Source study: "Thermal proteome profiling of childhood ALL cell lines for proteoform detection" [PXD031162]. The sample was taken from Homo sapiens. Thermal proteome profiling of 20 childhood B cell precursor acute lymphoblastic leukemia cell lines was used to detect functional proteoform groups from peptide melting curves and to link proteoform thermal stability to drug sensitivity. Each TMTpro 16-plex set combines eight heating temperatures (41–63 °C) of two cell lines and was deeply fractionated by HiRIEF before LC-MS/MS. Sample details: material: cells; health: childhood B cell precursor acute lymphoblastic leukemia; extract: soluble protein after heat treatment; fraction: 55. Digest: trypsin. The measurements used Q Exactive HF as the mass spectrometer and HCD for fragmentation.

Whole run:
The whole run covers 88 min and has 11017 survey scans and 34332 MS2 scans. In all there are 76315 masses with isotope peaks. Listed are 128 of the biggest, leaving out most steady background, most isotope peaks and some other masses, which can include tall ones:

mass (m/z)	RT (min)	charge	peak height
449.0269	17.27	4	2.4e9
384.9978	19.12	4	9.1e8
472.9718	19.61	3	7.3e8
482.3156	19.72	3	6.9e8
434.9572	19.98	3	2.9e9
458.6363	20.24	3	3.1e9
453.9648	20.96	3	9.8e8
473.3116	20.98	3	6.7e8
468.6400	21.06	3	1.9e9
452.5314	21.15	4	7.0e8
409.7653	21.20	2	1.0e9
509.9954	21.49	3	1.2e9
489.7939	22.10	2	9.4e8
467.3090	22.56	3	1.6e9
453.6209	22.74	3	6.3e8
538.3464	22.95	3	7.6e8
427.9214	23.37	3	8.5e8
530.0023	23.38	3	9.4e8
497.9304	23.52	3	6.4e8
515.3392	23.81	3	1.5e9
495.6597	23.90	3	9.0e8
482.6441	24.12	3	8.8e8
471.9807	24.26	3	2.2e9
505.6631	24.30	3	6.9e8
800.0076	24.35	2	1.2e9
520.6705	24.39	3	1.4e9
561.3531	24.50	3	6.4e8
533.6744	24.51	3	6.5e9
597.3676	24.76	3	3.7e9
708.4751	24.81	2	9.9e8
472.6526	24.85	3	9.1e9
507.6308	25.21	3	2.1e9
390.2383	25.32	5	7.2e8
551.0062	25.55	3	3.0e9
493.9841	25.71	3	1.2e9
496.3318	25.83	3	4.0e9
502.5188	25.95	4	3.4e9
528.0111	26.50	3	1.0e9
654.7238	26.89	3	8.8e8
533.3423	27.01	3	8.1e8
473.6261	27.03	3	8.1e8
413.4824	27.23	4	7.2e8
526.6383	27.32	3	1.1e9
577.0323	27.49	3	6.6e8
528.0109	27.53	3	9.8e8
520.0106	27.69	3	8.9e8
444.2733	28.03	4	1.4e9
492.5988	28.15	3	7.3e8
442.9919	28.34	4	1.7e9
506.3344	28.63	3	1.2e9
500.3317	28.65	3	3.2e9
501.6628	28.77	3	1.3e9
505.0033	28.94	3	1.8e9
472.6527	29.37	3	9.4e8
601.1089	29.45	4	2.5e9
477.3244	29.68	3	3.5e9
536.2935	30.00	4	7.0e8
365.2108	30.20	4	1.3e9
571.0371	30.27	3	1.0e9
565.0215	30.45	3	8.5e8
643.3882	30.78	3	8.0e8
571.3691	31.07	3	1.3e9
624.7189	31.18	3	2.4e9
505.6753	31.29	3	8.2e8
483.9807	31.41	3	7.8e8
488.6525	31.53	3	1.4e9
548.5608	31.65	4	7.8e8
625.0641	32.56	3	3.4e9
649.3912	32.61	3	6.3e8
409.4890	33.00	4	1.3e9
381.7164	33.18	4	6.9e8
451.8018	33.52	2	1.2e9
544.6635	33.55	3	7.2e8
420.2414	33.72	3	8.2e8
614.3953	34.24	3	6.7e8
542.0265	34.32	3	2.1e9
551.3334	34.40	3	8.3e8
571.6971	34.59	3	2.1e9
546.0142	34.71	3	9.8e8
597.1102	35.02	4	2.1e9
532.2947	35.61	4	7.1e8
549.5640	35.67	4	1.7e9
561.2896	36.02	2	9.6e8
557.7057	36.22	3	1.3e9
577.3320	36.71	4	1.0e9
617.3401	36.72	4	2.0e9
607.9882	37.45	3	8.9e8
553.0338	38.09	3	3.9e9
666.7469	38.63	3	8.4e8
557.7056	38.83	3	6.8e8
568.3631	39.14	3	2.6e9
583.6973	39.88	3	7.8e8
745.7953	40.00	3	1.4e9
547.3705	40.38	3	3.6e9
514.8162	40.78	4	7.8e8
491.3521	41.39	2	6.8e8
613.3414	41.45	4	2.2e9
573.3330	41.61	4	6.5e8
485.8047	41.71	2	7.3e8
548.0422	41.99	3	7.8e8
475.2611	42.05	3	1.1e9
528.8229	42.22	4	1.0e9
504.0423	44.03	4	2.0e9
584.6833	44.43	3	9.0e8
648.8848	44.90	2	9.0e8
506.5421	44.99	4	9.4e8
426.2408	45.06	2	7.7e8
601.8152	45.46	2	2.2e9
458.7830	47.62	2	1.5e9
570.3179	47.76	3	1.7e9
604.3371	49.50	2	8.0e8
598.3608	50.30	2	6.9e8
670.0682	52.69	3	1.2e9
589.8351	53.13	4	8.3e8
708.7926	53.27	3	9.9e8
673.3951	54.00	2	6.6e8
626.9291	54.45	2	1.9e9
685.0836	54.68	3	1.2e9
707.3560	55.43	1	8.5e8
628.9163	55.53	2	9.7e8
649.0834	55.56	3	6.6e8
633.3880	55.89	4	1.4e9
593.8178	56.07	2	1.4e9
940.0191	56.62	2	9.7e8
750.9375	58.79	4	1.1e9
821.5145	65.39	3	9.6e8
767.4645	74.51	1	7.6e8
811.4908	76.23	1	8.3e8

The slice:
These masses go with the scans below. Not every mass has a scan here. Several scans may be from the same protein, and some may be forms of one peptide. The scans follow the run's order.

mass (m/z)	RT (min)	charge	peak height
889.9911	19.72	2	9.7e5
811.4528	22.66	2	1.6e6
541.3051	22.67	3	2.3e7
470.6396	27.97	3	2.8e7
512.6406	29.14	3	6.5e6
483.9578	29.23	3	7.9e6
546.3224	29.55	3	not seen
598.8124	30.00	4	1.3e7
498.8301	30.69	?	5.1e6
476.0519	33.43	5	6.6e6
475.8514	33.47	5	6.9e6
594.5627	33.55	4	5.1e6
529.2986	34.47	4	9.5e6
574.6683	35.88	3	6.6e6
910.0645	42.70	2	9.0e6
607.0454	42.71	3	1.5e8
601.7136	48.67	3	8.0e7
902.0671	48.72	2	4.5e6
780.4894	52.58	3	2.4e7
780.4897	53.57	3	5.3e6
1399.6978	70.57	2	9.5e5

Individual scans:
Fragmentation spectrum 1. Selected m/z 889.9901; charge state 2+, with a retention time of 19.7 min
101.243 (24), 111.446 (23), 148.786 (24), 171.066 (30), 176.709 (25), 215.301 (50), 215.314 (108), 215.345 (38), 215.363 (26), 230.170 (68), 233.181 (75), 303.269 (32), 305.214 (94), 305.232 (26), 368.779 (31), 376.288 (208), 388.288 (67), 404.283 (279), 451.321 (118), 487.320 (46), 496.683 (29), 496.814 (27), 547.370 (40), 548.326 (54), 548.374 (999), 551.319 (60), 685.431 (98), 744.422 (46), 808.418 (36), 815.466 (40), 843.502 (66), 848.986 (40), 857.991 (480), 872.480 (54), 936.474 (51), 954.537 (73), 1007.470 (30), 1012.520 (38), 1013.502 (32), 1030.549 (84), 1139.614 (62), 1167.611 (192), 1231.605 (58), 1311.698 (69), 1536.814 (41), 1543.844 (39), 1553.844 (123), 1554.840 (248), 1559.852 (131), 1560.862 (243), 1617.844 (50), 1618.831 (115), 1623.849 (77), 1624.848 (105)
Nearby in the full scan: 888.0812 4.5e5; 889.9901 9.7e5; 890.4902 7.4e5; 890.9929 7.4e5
Candidate peptides:
1. (tmtpro)-VM(ox)QEQGTHPK(tmtpro) - 99%
From: Myosin-9 (MYH9, P35579)
Fragment annotation: 548.374 [y2]; 857.991 [parent-CH4SO^2+]; 404.283 [b1]; 376.288 [a1]; 1167.611 [b8-CH4SO]; 451.321 [y1]; 685.431 [y3]; 305.214 [cleaved tag]; 1030.549 [b7-CH4SO]; 954.537 [y6-NH3]; 1311.698 [y9-CH4SO]; 843.502 [y5]; 551.319 [b2]; 1231.605 [b8]; 872.480 [b5-CH4SO]; 936.474 [b5]; 487.320 [b2-CH4SO]; 744.422 [b4-CH4SO]; 808.418 [b4]

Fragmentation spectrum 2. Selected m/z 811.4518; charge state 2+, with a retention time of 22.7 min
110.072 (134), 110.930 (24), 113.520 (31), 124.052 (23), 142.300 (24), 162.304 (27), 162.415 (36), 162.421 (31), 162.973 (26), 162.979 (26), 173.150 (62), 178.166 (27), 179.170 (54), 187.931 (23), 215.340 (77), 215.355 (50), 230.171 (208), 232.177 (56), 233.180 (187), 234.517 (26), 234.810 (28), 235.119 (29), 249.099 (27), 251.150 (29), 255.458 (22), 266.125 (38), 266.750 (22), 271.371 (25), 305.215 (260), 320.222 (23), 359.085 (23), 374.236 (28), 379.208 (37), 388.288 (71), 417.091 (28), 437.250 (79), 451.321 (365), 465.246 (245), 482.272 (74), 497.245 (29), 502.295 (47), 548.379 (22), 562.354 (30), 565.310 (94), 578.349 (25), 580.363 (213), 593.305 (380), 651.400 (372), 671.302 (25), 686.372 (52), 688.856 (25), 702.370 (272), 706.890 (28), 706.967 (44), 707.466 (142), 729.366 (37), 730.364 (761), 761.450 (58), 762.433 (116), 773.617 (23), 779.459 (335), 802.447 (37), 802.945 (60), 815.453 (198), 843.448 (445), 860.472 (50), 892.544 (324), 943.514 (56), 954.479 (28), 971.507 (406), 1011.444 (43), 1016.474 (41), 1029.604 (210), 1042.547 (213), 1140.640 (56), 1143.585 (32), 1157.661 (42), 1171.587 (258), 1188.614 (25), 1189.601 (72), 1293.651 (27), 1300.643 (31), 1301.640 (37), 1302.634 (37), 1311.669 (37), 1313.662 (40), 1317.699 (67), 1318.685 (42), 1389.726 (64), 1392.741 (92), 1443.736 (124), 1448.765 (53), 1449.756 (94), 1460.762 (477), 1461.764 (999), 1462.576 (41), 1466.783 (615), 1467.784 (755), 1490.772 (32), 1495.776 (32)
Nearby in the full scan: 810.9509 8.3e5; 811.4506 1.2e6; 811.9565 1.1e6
Candidate peptides:
1. (tmtpro)-C(cam)QHLQAEK(tmtpro) - 99%
From: Myosin-9 (MYH9, P35579)
Fragment annotation: 730.364 [b3]; 843.448 [b4]; 971.507 [b5]; 593.305 [b2]; 651.400 [y3]; 451.321 [y1]; 779.459 [y4]; 892.544 [y5]; 702.370 [a3]; 305.215 [cleaved tag]; 1171.587 [b7]; 465.246 [b1]; 580.363 [y2]; 1042.547 [b6]; 1029.604 [y6]; 815.453 [a4]; 110.072 [H immonium]; 762.433 [y4-NH3]; 565.310 [a2]; 437.250 [a1]; 802.945 [parent-NH3^2+]; 761.450 [y4-H2O]; 1140.640 [y7-NH3]; 943.514 [a5]; 1157.661 [y7]; 266.125 [int(QH)]; 379.208 [int(QHL)]; 802.447 [parent-H2O^2+]; 1143.585 [a7]; 562.354 [y2-H2O]; 251.150 [int(HL)]; 954.479 [b5-NH3]

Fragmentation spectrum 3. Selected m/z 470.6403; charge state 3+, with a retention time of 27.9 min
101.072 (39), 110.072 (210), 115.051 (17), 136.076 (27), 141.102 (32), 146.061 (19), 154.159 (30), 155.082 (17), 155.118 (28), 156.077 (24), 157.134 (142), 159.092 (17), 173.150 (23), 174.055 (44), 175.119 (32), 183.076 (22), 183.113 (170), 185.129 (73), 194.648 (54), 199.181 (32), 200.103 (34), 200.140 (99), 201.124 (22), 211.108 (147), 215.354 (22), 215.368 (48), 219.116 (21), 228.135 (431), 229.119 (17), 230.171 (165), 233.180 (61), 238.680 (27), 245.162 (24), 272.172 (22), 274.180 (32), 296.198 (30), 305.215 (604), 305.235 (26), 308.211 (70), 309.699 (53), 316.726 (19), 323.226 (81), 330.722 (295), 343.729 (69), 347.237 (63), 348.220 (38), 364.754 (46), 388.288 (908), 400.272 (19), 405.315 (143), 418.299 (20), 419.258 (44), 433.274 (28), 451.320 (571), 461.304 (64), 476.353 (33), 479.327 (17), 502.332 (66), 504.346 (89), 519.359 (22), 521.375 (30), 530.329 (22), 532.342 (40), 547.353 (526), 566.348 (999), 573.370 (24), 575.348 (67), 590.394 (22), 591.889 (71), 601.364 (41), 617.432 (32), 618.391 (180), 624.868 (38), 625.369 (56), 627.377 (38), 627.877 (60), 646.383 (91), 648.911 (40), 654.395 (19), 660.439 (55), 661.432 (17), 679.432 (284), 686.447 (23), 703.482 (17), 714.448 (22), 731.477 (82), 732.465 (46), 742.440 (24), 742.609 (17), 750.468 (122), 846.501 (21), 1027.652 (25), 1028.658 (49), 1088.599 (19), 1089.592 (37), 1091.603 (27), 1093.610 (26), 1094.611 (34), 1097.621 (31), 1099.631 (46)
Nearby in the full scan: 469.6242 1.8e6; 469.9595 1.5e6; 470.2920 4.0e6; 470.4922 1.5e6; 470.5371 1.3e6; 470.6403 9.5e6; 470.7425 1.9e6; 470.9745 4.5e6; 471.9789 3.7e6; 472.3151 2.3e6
Candidate peptides:
1. INK(tmtpro)ALDK(tmtpro) - 99%
From: Myosin-9 (MYH9, P35579)
Fragment annotation: 566.348 [y2]; 305.215 [cleaved tag]; 451.320 [y1]; 228.135 [b2]; 330.722 [b3^2+]; 679.432 [y3]; 618.391 [int(NK(tmtpro)A)]; 211.108 [b2-NH3]; 750.468 [y4]; 200.140 [a2]; 731.477 [b4]; 591.889 [y5^2+]; 660.439 [b3]; 732.465 [y4-H2O]; 648.911 [y6^2+]; 617.432 [int(K(tmtpro)AL)]; 714.448 [b4-NH3]; 703.482 [a4]

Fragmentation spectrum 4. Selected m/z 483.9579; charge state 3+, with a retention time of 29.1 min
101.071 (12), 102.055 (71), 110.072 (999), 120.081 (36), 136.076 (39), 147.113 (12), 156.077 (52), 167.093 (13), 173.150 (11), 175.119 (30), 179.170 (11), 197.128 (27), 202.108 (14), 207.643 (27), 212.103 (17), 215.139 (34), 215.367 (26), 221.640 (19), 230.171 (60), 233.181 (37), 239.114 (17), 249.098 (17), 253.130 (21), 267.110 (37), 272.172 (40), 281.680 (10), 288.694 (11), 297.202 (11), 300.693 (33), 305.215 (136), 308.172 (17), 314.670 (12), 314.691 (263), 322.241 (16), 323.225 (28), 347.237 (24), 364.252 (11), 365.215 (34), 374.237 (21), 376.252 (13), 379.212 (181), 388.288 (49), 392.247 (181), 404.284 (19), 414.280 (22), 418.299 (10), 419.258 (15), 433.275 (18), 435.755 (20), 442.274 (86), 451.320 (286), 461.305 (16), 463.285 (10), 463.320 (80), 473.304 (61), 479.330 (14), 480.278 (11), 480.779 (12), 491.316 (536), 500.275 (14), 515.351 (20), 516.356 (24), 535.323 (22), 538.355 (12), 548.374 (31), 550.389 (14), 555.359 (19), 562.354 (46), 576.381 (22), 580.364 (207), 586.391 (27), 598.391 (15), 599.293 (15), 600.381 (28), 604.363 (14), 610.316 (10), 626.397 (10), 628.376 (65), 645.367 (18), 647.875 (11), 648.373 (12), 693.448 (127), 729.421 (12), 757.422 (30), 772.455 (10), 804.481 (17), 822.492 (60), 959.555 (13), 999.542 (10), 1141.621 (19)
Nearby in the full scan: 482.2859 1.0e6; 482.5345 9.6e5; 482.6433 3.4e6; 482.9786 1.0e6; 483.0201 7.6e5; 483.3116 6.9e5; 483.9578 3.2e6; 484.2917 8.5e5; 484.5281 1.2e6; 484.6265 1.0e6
Candidate peptides:
1. (tmtpro)-SVHELEK(tmtpro) - 99%
From: Myosin-9 (MYH9, P35579)
Fragment annotation: 110.072 [H immonium]; 491.316 [b2]; 451.320 [y1]; 314.691 [b3^2+]; 580.364 [y2]; 392.247 [b1]; 379.212 [b4^2+]; 305.215 [cleaved tag]; 693.448 [y3]; 463.320 [a2]; 102.055 [E immonium]; 628.376 [b3]; 473.304 [b2-H2O]; 822.492 [y4]; 562.354 [y2-H2O]; 267.110 [int(HE)]; 757.422 [b4]; 600.381 [a3]; 435.755 [b5^2+]; 249.098 [int(HE-H2O)]; 239.114 [int(HE-CO)]; 804.481 [y4-H2O]; 500.275 [b6^2+]; 959.555 [y5]; 480.779 [y5^2+ iso1]; 729.421 [a4]; 480.278 [y5^2+]; 364.252 [a1]; 999.542 [b6]; 281.680 [y2-H2O^2+]

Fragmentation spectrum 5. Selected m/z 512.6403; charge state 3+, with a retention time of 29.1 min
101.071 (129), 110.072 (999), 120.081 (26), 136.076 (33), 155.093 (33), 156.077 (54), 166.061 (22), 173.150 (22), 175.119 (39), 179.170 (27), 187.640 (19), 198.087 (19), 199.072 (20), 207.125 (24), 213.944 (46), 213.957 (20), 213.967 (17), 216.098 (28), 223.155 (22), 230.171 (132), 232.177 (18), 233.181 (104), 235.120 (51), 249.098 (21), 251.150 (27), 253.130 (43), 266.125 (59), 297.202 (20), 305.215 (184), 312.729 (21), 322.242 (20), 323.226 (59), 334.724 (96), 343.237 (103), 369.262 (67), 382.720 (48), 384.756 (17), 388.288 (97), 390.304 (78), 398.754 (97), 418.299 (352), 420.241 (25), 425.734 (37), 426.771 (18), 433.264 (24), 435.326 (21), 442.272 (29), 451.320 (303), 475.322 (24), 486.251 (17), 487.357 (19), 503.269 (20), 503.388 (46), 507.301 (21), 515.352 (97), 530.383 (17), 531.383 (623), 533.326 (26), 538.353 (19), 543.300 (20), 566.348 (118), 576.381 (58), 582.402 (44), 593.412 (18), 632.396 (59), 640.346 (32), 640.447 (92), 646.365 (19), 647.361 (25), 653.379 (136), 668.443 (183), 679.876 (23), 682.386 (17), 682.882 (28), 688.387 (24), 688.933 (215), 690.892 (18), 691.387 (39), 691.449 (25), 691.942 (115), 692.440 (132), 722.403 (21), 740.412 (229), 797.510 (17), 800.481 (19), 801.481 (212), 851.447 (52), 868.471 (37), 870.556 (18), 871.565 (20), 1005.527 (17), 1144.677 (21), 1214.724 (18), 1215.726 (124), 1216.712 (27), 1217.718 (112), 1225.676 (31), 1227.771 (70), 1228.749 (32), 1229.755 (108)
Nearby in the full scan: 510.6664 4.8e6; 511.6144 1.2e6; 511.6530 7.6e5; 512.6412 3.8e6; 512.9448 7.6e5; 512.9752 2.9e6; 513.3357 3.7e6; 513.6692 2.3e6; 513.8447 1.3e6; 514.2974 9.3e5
Candidate peptides:
1. (tmtpro)-LLHQSSDK(tmtpro) - 99%
From: Myosin-9 (MYH9, P35579)
Fragment annotation: 110.072 [H immonium]; 531.383 [b2]; 418.299 [b1]; 451.320 [y1]; 740.412 [y4]; 305.215 [cleaved tag]; 668.443 [b3]; 653.379 [y3]; 101.071 [Q immonium]; 566.348 [y2]; 398.754 [b4^2+]; 334.724 [b3^2+]; 640.447 [a3]; 390.304 [a1]; 266.125 [int(HQ)]; 851.447 [y5-NH3]; 503.388 [a2]; 868.471 [y5]; 425.734 [y5-H2O^2+]; 442.272 [b5^2+]; 216.098 [int(QS)]; 251.150 [int(LH)]; 433.264 [b5-H2O^2+]; 223.155 [int(LH-CO)]; 722.403 [y4-H2O]; 503.269 [y6^2+]; 543.300 [b7^2+]; 198.087 [int(QS-H2O)]; 1005.527 [y6]

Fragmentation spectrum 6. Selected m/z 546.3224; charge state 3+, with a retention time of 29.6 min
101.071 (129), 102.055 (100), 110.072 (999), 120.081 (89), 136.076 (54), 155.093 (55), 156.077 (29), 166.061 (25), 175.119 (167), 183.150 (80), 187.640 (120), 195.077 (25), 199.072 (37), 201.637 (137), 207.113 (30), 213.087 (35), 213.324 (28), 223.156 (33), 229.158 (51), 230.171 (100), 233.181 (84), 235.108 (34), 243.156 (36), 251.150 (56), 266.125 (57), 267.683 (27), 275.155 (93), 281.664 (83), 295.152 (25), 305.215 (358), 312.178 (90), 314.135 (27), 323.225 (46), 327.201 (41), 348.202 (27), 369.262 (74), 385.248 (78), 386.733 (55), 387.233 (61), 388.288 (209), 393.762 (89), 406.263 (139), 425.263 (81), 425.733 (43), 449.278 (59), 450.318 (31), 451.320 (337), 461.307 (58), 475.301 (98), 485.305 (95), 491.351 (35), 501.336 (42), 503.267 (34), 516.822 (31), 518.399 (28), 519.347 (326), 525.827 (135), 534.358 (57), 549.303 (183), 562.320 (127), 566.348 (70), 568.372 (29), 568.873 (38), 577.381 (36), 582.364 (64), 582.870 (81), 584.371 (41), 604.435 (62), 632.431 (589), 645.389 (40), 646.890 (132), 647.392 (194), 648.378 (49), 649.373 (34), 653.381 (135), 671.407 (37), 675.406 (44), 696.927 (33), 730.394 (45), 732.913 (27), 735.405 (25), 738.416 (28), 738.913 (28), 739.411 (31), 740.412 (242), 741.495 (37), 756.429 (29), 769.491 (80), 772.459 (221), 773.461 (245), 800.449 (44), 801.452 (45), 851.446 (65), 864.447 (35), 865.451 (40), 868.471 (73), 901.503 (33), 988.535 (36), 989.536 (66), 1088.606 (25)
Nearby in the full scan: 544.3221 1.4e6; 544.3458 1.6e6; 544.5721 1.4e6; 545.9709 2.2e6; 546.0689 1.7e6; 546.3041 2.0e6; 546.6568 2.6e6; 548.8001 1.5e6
Relative to scan 5, the neutral mass is about 101.05 Da heavier. The peaks in common include that scan's y1, y2, y3, y4, y5 and y6^2+. Shifted by that mass, divided by the ion's charge: scan 5's b1 to 519.347 (b2 here), b2 to 632.431 (b3 here), b3 to 769.491 (b4 here), b3^2+ to 385.248 (b4^2+ here), b4^2+ to 449.278 (b5^2+ here).
Candidate peptides:
1. (tmtpro)-TLLHQSSDK(tmtpro) - 99%
From: Myosin-9 (MYH9, P35579)
Fragment annotation: 110.072 [H immonium]; 632.431 [b3]; 305.215 [cleaved tag]; 451.320 [y1]; 519.347 [b2]; 740.412 [y4]; 406.263 [b1]; 653.381 [y3]; 101.071 [Q immonium]; 769.491 [b4]; 385.248 [b4^2+]; 868.471 [y5]; 566.348 [y2]; 851.446 [y5-NH3]; 604.435 [a3]; 449.278 [b5^2+]; 425.733 [y5-H2O^2+]; 501.336 [b2-H2O]; 741.495 [a4]; 491.351 [a2]; 503.267 [y6^2+]

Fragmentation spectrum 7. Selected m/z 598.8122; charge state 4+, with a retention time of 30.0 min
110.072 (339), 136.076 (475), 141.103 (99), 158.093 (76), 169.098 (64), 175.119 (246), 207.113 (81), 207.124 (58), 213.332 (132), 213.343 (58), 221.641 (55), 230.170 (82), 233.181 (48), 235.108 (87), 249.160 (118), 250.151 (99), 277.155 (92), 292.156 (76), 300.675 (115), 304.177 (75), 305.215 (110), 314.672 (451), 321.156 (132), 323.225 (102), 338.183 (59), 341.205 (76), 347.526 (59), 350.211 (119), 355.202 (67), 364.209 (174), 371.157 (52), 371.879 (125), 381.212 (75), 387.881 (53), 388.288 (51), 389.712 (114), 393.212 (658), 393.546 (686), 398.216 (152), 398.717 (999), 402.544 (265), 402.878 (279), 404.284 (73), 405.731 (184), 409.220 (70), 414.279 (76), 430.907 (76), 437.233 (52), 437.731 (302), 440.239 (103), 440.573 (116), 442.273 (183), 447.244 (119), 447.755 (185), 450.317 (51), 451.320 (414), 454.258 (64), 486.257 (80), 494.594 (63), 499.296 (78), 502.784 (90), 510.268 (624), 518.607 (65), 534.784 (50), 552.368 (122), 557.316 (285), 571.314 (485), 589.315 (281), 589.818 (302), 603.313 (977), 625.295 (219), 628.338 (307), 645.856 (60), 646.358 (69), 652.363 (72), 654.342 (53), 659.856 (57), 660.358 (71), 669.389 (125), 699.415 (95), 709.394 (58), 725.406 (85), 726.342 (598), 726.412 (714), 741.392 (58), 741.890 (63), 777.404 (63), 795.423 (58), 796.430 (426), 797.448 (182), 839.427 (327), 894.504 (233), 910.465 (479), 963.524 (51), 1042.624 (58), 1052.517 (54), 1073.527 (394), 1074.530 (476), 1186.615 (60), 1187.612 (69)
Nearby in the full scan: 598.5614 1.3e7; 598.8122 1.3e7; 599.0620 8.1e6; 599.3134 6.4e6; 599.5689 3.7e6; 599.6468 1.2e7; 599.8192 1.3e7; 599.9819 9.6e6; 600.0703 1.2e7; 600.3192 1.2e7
Candidate peptides:
1. (tmtpro)-RHEM(ox)PPHIYAITDTAYR via the M+1 peak - 95%
From: Myosin-9 (MYH9, P35579)
Fragment annotation: 603.313 [b7^2+]; 510.268 [y4]; 726.342 [y6]; 910.465 [y8]; 1074.530 [y9 iso1]; 136.076 [Y immonium]; 1073.527 [y9]; 110.072 [H immonium]; 839.427 [y7]; 437.731 [b4^2+]; 402.878 [b7^3+ iso1]; 402.544 [b7^3+]; 175.119 [y1]; 625.295 [y5]; 364.209 [b3^2+]; 321.156 [y2-NH3]; 440.573 [b8^3+ iso1]; 305.215 [cleaved tag]; 440.239 [b8^3+]; 486.257 [b5^2+]; 158.093 [y1-NH3]; 292.156 [b4^3+]; 660.358 [b8^2+ iso1]; 409.220 [y3]; 1187.612 [b7-H2O]; 494.594 [b9^3+]; 741.890 [b9^2+ iso1]; 1186.615 [y10]; 338.183 [y2]; 741.392 [b9^2+]; 659.856 [b8^2+]; 534.784 [b6^2+]

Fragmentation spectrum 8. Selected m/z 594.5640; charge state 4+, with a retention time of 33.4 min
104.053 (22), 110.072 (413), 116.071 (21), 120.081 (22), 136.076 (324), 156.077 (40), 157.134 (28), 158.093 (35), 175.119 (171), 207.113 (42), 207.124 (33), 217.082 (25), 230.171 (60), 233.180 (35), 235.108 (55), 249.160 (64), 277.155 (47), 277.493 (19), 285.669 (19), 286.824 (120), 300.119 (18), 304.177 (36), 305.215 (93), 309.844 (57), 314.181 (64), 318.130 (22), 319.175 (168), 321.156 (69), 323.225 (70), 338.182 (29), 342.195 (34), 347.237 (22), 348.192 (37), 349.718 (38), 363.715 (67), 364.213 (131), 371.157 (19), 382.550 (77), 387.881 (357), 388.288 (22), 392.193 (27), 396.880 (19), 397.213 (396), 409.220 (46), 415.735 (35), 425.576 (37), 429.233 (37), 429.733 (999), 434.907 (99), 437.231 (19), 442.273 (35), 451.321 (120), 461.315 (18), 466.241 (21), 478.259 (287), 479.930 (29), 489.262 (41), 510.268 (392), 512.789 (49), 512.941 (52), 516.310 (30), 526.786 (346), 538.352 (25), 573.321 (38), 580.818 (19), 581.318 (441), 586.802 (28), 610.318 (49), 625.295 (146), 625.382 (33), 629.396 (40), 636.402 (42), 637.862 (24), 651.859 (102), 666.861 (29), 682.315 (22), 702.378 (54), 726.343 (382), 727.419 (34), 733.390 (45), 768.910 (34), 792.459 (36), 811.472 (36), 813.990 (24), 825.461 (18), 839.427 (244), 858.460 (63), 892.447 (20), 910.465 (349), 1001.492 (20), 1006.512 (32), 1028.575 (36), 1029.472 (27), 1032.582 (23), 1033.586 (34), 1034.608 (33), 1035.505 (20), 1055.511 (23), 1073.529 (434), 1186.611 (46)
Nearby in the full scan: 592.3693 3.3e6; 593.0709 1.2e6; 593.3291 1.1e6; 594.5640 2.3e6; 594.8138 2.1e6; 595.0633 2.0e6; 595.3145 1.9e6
Candidate peptides:
1. (tmtpro)-RHEMPPHIYAITDTAYR - 99%
From: Myosin-9 (MYH9, P35579)
Fragment annotation: 429.733 [b4^2+]; 1073.529 [y9]; 110.072 [H immonium]; 397.213 [b7^3+]; 510.268 [y4]; 726.343 [y6]; 910.465 [y8]; 526.786 [b6^2+]; 136.076 [Y immonium]; 478.259 [b5^2+]; 839.427 [y7]; 175.119 [y1]; 319.175 [b5^3+]; 625.295 [y5]; 364.213 [b3^2+]; 286.824 [b4^3+]; 651.859 [b8^2+]; 434.907 [b8^3+]; 305.215 [cleaved tag]; 321.156 [y2-NH3]; 249.160 [int(IY-CO)]; 858.460 [b4]; 235.108 [int(YA)]; 512.941 [b10^3+]; 277.155 [int(IY)]; 409.220 [y3]; 1186.611 [y10]; 733.390 [b9^2+]; 207.113 [int(YA-CO)]; 489.262 [b9^3+]; 348.192 [int(IYA)]; 158.093 [y1-NH3]; 727.419 [b3]; 768.910 [b10^2+]; 338.182 [y2]; 586.802 [b7-NH3^2+]; 392.193 [y3-NH3]; 217.082 [int(TD)]; 1055.511 [y9-H2O]; 318.130 [int(TDT)]; 104.053 [M immonium]; 892.447 [y8-H2O]; 300.119 [int(TDT-H2O)]; 461.315 [b1]

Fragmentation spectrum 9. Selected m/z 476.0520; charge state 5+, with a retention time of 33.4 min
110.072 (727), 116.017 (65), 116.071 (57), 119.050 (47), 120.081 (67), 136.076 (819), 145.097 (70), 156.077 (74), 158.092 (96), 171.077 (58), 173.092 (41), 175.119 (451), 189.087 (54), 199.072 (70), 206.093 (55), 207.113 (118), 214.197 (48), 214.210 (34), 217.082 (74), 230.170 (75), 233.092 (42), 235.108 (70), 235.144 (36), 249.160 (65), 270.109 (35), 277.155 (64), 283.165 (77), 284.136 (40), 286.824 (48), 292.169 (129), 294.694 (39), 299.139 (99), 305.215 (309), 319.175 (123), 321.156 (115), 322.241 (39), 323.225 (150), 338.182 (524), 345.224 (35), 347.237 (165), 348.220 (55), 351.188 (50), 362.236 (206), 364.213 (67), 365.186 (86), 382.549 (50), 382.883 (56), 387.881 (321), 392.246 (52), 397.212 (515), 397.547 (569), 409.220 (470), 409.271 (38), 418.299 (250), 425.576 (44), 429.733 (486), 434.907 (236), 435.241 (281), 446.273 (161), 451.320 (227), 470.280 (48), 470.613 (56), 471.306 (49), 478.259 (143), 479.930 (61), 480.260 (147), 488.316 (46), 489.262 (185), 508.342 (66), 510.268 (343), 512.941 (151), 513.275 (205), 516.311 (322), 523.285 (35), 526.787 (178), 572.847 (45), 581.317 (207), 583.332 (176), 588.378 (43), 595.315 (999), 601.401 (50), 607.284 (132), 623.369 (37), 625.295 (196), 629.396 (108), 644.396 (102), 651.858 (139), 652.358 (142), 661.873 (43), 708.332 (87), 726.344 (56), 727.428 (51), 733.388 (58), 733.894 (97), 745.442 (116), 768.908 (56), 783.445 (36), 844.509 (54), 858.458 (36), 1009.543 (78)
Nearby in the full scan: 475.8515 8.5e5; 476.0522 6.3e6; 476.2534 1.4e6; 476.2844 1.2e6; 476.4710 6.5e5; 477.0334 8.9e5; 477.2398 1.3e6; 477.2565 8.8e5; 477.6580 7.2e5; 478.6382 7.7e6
Candidate peptides:
1. (tmtpro)-RHEMPPHIYAITDTAYR via the M+1 peak - 99%
From: Myosin-9 (MYH9, P35579)
Fragment annotation: 595.315 [b7^2+]; 136.076 [Y immonium]; 110.072 [H immonium]; 397.547 [b7^3+ iso1]; 338.182 [y2]; 397.212 [b7^3+]; 429.733 [b4^2+]; 409.220 [y3]; 175.119 [y1]; 510.268 [y4]; 305.215 [cleaved tag]; 435.241 [b8^3+ iso1]; 434.907 [b8^3+]; 513.275 [b10^3+ iso1]; 625.295 [y5]; 489.262 [b9^3+]; 526.787 [b6^2+]; 512.941 [b10^3+]; 478.259 [b5^2+]; 652.358 [b8^2+ iso1]; 651.858 [b8^2+]; 607.284 [y5-H2O]; 319.175 [b5^3+]; 207.113 [int(YA-CO)]; 321.156 [y2-NH3]; 733.894 [b9^2+ iso1]; 158.092 [y1-NH3]; 708.332 [y6-H2O]; 217.082 [int(TD)]; 145.097 [int(TA-CO)]; 235.108 [int(YA)]; 199.072 [int(TD-H2O)]; 364.213 [b3^2+]; 249.160 [int(IY-CO)]; 277.155 [int(IY)]; 733.388 [b9^2+]; 726.344 [y6]; 768.908 [b10^2+]; 189.087 [int(TD-CO)]; 286.824 [b4^3+]; 173.092 [int(TA)]; 858.458 [b4]

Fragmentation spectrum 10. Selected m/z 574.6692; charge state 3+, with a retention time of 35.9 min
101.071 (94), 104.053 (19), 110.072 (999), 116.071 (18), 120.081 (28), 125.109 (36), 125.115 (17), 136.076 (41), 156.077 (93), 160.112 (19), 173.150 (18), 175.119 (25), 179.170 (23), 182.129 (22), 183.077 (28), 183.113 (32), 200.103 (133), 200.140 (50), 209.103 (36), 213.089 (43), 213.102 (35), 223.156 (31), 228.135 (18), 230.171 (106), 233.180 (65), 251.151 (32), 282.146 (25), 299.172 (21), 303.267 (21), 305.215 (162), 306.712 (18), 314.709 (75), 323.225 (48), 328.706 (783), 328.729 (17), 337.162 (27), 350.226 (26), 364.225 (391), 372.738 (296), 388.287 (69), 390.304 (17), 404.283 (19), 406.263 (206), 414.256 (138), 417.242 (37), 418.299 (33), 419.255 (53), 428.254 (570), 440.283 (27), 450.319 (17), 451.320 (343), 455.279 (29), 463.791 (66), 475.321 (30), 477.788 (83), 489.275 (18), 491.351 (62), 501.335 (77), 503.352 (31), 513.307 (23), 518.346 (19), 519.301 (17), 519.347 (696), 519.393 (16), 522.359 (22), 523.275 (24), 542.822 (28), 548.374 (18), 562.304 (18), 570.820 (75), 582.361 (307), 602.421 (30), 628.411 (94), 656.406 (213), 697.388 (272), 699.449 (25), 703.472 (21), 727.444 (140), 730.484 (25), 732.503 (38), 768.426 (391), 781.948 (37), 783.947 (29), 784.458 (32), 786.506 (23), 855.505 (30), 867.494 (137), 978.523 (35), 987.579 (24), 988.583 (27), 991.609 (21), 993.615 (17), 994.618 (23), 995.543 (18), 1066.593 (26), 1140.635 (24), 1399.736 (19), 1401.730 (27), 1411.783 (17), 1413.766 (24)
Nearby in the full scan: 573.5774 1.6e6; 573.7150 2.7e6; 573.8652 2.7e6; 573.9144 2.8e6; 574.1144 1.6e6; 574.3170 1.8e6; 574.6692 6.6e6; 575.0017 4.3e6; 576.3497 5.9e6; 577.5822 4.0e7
Candidate peptides:
1. (tmtpro)-TLHAQVADMK(tmtpro) - 99%
From: Myosin-9 (MYH9, P35579)
Fragment annotation: 110.072 [H immonium]; 328.706 [b3^2+]; 519.347 [b2]; 428.254 [b5^2+]; 768.426 [y4]; 364.225 [b4^2+]; 451.320 [y1]; 582.361 [y2]; 697.388 [y3]; 656.406 [b3]; 406.263 [b1]; 305.215 [cleaved tag]; 727.444 [b4]; 867.494 [y5]; 200.103 [int(AQ)]; 628.411 [a3]; 101.071 [Q immonium]; 477.788 [b6^2+]; 501.335 [b2-H2O]; 570.820 [b8^2+]; 491.351 [a2]; 200.140 [int(QV-CO)]; 209.103 [int(HA)]; 978.523 [y6-NH3]; 251.151 [int(LH)]; 223.156 [int(LH-CO)]; 855.505 [b5]; 337.162 [int(HAQ)]; 1066.593 [y7]; 699.449 [a4]; 1140.635 [b8]; 513.307 [b7^2+]; 299.172 [int(AQV)]; 104.053 [M immonium]; 489.275 [y6-H2O^2+]; 562.304 [b8-NH3^2+]; 228.135 [int(QV)]

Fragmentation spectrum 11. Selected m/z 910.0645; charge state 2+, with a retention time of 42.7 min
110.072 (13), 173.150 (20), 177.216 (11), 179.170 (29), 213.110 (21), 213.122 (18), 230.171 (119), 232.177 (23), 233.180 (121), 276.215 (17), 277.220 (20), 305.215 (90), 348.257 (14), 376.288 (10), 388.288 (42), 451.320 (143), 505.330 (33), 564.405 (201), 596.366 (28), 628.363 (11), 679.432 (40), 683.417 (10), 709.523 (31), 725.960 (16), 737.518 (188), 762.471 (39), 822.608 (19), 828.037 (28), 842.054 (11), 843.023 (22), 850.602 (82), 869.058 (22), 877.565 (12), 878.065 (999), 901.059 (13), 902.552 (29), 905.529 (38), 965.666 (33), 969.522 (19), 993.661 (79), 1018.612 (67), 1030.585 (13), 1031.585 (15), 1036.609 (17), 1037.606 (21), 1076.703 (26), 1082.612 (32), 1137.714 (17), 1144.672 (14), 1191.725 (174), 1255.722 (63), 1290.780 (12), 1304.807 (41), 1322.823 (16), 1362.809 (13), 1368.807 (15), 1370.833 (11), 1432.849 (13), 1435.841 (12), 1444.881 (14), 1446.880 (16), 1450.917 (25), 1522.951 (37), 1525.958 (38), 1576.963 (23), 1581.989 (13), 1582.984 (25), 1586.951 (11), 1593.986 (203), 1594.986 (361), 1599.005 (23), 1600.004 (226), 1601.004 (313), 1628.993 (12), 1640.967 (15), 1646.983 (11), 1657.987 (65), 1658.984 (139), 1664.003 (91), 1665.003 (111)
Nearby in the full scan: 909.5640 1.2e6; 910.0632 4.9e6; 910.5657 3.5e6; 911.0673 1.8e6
Candidate peptides:
1. (tmtpro)-K(tmtpro)LE(me)M(ox)DLK(tmtpro) - 90%
From: Myosin-9 (MYH9, P35579)
Fragment annotation: 878.065 [parent-CH4SO^2+]; 564.405 [y2]; 737.518 [b1]; 1191.725 [b5-CH4SO]; 451.320 [y1]; 305.215 [cleaved tag]; 850.602 [b2]; 993.661 [b3]; 1018.612 [y6-CH4SO]; 1255.722 [b5]; 1304.807 [b6-CH4SO]; 679.432 [y3]; 762.471 [y4-CH4SO]; 905.529 [y5-CH4SO]; 965.666 [a3]; 1082.612 [y6]; 709.523 [a1]; 1076.703 [b4-CH4SO]; 969.522 [y5]; 822.608 [a2]; 1368.807 [b6]; 901.059 [parent-H2O^2+]; 628.363 [b5^2+]

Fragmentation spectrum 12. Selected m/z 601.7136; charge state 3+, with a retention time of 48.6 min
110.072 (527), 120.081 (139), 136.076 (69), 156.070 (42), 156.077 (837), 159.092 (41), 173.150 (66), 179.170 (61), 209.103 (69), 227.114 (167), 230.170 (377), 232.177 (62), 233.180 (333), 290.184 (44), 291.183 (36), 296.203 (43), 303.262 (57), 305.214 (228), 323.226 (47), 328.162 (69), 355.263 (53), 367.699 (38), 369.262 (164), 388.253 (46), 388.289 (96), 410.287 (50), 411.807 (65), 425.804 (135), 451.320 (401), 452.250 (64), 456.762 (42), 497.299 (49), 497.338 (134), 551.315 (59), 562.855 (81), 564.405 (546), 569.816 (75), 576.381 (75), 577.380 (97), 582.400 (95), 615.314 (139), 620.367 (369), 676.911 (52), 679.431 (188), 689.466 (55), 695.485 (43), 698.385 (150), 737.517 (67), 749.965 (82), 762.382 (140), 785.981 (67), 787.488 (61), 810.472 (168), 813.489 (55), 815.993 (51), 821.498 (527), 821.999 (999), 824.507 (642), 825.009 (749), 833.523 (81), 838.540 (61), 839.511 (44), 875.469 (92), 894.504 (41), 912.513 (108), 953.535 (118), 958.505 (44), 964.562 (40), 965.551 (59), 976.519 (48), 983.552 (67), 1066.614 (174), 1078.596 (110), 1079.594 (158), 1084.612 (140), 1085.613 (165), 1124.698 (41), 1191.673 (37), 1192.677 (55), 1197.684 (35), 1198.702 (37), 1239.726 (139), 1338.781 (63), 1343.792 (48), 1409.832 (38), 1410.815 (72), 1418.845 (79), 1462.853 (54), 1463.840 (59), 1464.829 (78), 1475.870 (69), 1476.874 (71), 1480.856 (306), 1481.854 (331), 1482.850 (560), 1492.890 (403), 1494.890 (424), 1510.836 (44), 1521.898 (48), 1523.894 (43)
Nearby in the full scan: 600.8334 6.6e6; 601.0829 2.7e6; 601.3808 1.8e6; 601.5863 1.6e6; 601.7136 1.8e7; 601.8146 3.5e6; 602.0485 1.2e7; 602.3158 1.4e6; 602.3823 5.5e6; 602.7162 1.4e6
Compared with scan 11, the neutral mass is about 16.00 Da lighter. Shared peaks include that scan's b1, y1, y2 and y3. Shifted by that mass, divided by the ion's charge: that scan's b5 to 1239.726, b5^2+ to 620.367, y5 to 953.535, y6 to 1066.614.
Candidate peptides:
1. (tmtpro)-K(tmtpro)LE(me)MDLK(tmtpro) - 90%
From: Myosin-9 (MYH9, P35579)
Fragment annotation: 564.405 [y2]; 451.320 [y1]; 620.367 [b5^2+]; 305.214 [cleaved tag]; 679.431 [y3]; 1066.614 [y6]; 810.472 [y4]; 369.262 [b1^2+]; 1239.726 [b5]; 425.804 [b2^2+]; 497.338 [b3^2+]; 953.535 [y5]; 562.855 [b4^2+]; 737.517 [b1]; 676.911 [b6^2+]; 1124.698 [b4]

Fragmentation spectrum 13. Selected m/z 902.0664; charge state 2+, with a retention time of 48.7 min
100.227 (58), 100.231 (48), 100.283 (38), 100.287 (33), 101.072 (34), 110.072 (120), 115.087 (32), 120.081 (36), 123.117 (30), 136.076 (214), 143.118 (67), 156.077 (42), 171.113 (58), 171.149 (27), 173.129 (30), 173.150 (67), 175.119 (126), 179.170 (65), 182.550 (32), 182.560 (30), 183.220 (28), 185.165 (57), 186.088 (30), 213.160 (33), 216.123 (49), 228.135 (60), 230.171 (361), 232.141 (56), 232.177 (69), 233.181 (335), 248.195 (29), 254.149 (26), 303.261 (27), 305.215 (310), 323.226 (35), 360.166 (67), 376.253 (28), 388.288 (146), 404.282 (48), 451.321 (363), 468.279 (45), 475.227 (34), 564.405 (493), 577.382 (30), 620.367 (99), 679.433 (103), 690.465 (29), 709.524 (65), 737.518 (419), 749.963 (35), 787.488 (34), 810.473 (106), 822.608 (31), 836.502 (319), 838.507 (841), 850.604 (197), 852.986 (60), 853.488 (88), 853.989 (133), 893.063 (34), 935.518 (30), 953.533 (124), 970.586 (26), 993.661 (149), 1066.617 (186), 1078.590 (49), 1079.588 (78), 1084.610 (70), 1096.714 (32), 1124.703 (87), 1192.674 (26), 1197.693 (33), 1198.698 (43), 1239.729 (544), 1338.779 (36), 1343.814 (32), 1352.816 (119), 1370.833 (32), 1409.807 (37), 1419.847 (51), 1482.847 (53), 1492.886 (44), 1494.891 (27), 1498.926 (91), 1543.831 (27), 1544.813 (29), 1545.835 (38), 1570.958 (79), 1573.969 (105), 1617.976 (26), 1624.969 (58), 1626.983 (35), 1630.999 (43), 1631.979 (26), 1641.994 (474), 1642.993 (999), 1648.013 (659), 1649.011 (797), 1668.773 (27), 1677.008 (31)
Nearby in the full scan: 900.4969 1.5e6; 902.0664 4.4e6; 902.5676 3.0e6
Same neutral mass as scan 12, at another charge and at about the same time. Shared peaks include that scan's b5, b5^2+, y1, y2, y3, y4, y5 and y6.
Candidate peptides:
1. (tmtpro)-K(tmtpro)LE(me)MDLK(tmtpro) - 90%
From: Myosin-9 (MYH9, P35579)
Fragment annotation: 1239.729 [b5]; 564.405 [y2]; 737.518 [b1]; 451.321 [y1]; 305.215 [cleaved tag]; 850.604 [b2]; 1066.617 [y6]; 993.661 [b3]; 953.533 [y5]; 1352.816 [b6]; 810.473 [y4]; 679.433 [y3]; 620.367 [b5^2+]; 1124.703 [b4]; 709.524 [a1]; 893.063 [parent-H2O^2+]; 1096.714 [a4]; 822.608 [a2]; 935.518 [y5-H2O]

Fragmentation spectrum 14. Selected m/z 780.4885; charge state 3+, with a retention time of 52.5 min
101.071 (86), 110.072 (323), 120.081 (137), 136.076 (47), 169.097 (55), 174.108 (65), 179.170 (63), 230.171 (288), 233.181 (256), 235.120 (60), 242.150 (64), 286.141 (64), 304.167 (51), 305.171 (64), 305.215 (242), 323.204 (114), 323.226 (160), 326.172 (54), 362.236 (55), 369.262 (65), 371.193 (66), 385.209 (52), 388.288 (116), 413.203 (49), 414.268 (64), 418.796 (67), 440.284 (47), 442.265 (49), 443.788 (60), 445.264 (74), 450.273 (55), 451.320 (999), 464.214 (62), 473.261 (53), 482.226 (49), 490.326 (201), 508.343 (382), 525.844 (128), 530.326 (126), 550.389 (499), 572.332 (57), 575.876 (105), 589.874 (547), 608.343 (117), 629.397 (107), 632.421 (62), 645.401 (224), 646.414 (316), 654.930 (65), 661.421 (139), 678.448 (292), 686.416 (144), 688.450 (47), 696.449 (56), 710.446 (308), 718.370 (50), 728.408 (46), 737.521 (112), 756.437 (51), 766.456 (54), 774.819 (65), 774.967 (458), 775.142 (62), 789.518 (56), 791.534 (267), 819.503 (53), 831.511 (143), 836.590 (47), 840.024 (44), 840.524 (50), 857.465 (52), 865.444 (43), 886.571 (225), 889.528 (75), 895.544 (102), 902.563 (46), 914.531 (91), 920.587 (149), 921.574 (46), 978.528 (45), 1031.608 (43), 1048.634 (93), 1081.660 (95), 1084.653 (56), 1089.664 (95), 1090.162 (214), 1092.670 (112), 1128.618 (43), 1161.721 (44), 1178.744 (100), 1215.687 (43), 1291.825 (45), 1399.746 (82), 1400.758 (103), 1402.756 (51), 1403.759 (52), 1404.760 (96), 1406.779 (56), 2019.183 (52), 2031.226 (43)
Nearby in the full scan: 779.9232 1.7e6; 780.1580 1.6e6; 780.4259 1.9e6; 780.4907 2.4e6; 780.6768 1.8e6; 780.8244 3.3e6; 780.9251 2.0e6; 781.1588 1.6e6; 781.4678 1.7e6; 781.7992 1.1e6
Candidate peptides:
1. (tmtpro)-K(tmtpro)VE(me)AQLQELQVK(tmtpro) - 90%
From: Myosin-9 (MYH9, P35579)
Fragment annotation: 451.320 [y1]; 589.874 [b5^2+]; 550.389 [y2]; 774.967 [b8^2+]; 646.414 [b6^2+]; 710.446 [b7^2+]; 678.448 [y3]; 791.534 [y4]; 305.215 [cleaved tag]; 490.326 [b3^2+]; 831.511 [b9^2+]; 661.421 [y3-NH3]; 525.844 [b4^2+]; 737.521 [b1]; 895.544 [b10^2+]; 1178.744 [b5]; 1048.634 [y6]; 101.071 [Q immonium]; 418.796 [b2^2+]; 371.193 [int(LQE)]; 774.819 [parent-NH3^3+]; 369.262 [b1^2+]; 242.150 [int(QL)]; 766.456 [b8-NH3^2+]; 836.590 [b2]; 902.563 [y5-H2O]; 1291.825 [b6]; 1161.721 [y7]; 1031.608 [y6-NH3]

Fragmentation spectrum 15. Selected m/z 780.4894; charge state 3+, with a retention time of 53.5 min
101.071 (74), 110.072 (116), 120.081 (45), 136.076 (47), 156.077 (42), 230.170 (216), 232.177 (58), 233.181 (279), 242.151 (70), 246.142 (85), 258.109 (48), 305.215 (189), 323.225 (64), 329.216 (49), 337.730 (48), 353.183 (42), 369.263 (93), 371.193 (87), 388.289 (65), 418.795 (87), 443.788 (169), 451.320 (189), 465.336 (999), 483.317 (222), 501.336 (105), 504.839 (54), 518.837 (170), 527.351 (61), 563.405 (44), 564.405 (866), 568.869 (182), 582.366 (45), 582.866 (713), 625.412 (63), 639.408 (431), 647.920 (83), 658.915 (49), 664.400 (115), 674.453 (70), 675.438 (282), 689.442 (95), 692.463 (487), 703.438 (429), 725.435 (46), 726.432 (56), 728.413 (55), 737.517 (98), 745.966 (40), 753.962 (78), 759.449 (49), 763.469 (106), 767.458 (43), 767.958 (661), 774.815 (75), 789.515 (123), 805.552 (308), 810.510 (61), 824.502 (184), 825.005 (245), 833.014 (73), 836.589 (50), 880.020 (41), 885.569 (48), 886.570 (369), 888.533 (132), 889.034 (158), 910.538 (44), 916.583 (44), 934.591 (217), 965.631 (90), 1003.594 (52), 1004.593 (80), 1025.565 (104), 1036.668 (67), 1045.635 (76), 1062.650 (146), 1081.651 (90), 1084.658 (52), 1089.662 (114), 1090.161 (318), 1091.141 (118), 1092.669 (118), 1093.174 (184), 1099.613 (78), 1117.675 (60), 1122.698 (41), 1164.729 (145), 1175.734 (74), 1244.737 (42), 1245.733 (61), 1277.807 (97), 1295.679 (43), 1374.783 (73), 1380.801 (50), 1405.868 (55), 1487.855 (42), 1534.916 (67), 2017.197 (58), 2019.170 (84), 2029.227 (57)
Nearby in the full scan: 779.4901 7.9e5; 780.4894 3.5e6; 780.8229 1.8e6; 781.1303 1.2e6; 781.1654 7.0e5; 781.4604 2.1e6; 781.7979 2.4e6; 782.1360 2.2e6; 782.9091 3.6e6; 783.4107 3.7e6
Candidate peptides: no confident match

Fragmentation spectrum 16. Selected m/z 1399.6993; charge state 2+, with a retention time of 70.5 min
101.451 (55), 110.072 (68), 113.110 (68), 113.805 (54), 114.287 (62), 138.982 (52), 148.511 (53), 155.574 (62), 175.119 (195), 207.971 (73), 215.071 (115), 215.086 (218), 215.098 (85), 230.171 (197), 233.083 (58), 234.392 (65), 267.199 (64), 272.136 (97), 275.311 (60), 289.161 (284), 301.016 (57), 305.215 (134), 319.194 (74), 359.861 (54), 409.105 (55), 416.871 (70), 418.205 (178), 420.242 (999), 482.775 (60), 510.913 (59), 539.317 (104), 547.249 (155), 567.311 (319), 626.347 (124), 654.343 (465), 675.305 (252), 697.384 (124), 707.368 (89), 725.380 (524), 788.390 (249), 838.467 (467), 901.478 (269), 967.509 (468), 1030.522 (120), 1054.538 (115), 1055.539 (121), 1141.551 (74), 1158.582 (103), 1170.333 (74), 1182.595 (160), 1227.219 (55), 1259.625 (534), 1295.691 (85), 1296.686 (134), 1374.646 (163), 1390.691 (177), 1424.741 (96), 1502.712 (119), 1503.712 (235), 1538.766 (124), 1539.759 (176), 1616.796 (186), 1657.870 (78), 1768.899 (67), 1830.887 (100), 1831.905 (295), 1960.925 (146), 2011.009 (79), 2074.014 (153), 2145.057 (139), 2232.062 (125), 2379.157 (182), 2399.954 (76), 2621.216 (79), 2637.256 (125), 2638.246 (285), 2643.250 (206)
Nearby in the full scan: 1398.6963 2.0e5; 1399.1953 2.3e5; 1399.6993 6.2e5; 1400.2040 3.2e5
Candidate peptides:
1. (tmtpro)-DFSALESQLQ(deam)DTQELLQEENR - 50%
2. (tmtpro)-DFSALESQLQDTQELLQEENR via the M+1 peak - 35%
A deamidated peptide is hard to tell from a heavier isotope of the unmodified one.
From: Myosin-9 (MYH9, P35579)
Fragment annotation (best match): 420.242 [b1]; 1259.625 [y10]; 725.380 [b4]; 967.509 [b6]; 838.467 [b5]; 654.343 [b3]; 567.311 [b2]; 289.161 [y2]; 901.478 [y7]; 675.305 [y5]; 788.390 [y6]; 1503.712 [y12]; 175.119 [y1]; 1616.796 [y13]; 2379.157 [y20]; 418.205 [y3]; 1390.691 [parent-H2O^2+]; 1539.759 [b11]; 1374.646 [y11]; 1182.595 [b8]; 547.249 [y4]; 2074.014 [y17]; 1960.925 [y16]; 2145.057 [y18]; 305.215 [cleaved tag]; 1296.686 [b9 iso1]; 2232.062 [y19]; 626.347 [a3]; 697.384 [a4]; 1055.539 [b7 iso1]; 1030.522 [y8]; 1054.538 [b7]; 539.317 [a2]; 1158.582 [y9]; 272.136 [y2-NH3]; 1424.741 [b10]; 707.368 [b4-H2O]; 1295.691 [b9]; 2011.009 [b15]; 1141.551 [y9-NH3]

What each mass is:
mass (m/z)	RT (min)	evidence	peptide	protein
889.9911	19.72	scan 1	(tmtpro)-VM(ox)QEQGTHPK(tmtpro)	MYH9
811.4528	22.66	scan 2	(tmtpro)-C(cam)QHLQAEK(tmtpro)	MYH9
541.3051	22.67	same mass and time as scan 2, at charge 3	(tmtpro)-C(cam)QHLQAEK(tmtpro)	MYH9
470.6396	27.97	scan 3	INK(tmtpro)ALDK(tmtpro)	MYH9
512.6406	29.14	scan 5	(tmtpro)-LLHQSSDK(tmtpro)	MYH9
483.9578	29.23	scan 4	(tmtpro)-SVHELEK(tmtpro)	MYH9
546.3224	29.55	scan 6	(tmtpro)-TLLHQSSDK(tmtpro)	MYH9
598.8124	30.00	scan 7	(tmtpro)-RHEM(ox)PPHIYAITDTAYR via the M+1 peak	MYH9
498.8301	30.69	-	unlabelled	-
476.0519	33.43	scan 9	(tmtpro)-RHEMPPHIYAITDTAYR via the M+1 peak	MYH9
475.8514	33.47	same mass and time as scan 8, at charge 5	(tmtpro)-RHEMPPHIYAITDTAYR	MYH9
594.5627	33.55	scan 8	(tmtpro)-RHEMPPHIYAITDTAYR	MYH9
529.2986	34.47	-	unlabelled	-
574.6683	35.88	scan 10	(tmtpro)-TLHAQVADMK(tmtpro)	MYH9
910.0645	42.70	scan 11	(tmtpro)-K(tmtpro)LE(me)M(ox)DLK(tmtpro)	MYH9
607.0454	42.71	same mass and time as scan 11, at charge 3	(tmtpro)-K(tmtpro)LE(me)M(ox)DLK(tmtpro)	MYH9
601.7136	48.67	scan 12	(tmtpro)-K(tmtpro)LE(me)MDLK(tmtpro)	MYH9
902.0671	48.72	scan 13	(tmtpro)-K(tmtpro)LE(me)MDLK(tmtpro)	MYH9
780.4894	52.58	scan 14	(tmtpro)-K(tmtpro)VE(me)AQLQELQVK(tmtpro)	MYH9
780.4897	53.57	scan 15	unlabelled	-
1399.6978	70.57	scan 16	(tmtpro)-DFSALESQLQ(deam)DTQELLQEENR (uncertain)	MYH9

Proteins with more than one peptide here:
- Scans 1, 2, 3, 4, 5, 6, 7, 8, 9, 10, 11, 12, 13, 14 and 16: 11 peptides of Myosin-9 (MYH9, P35579). These scans cover residues 143-159, 433-439, 546-555, 598-606, 931-938, 1249-1260, 1302-1322, 1361-1370, 1519-1525 and 1614-1620 of its 1960 residues.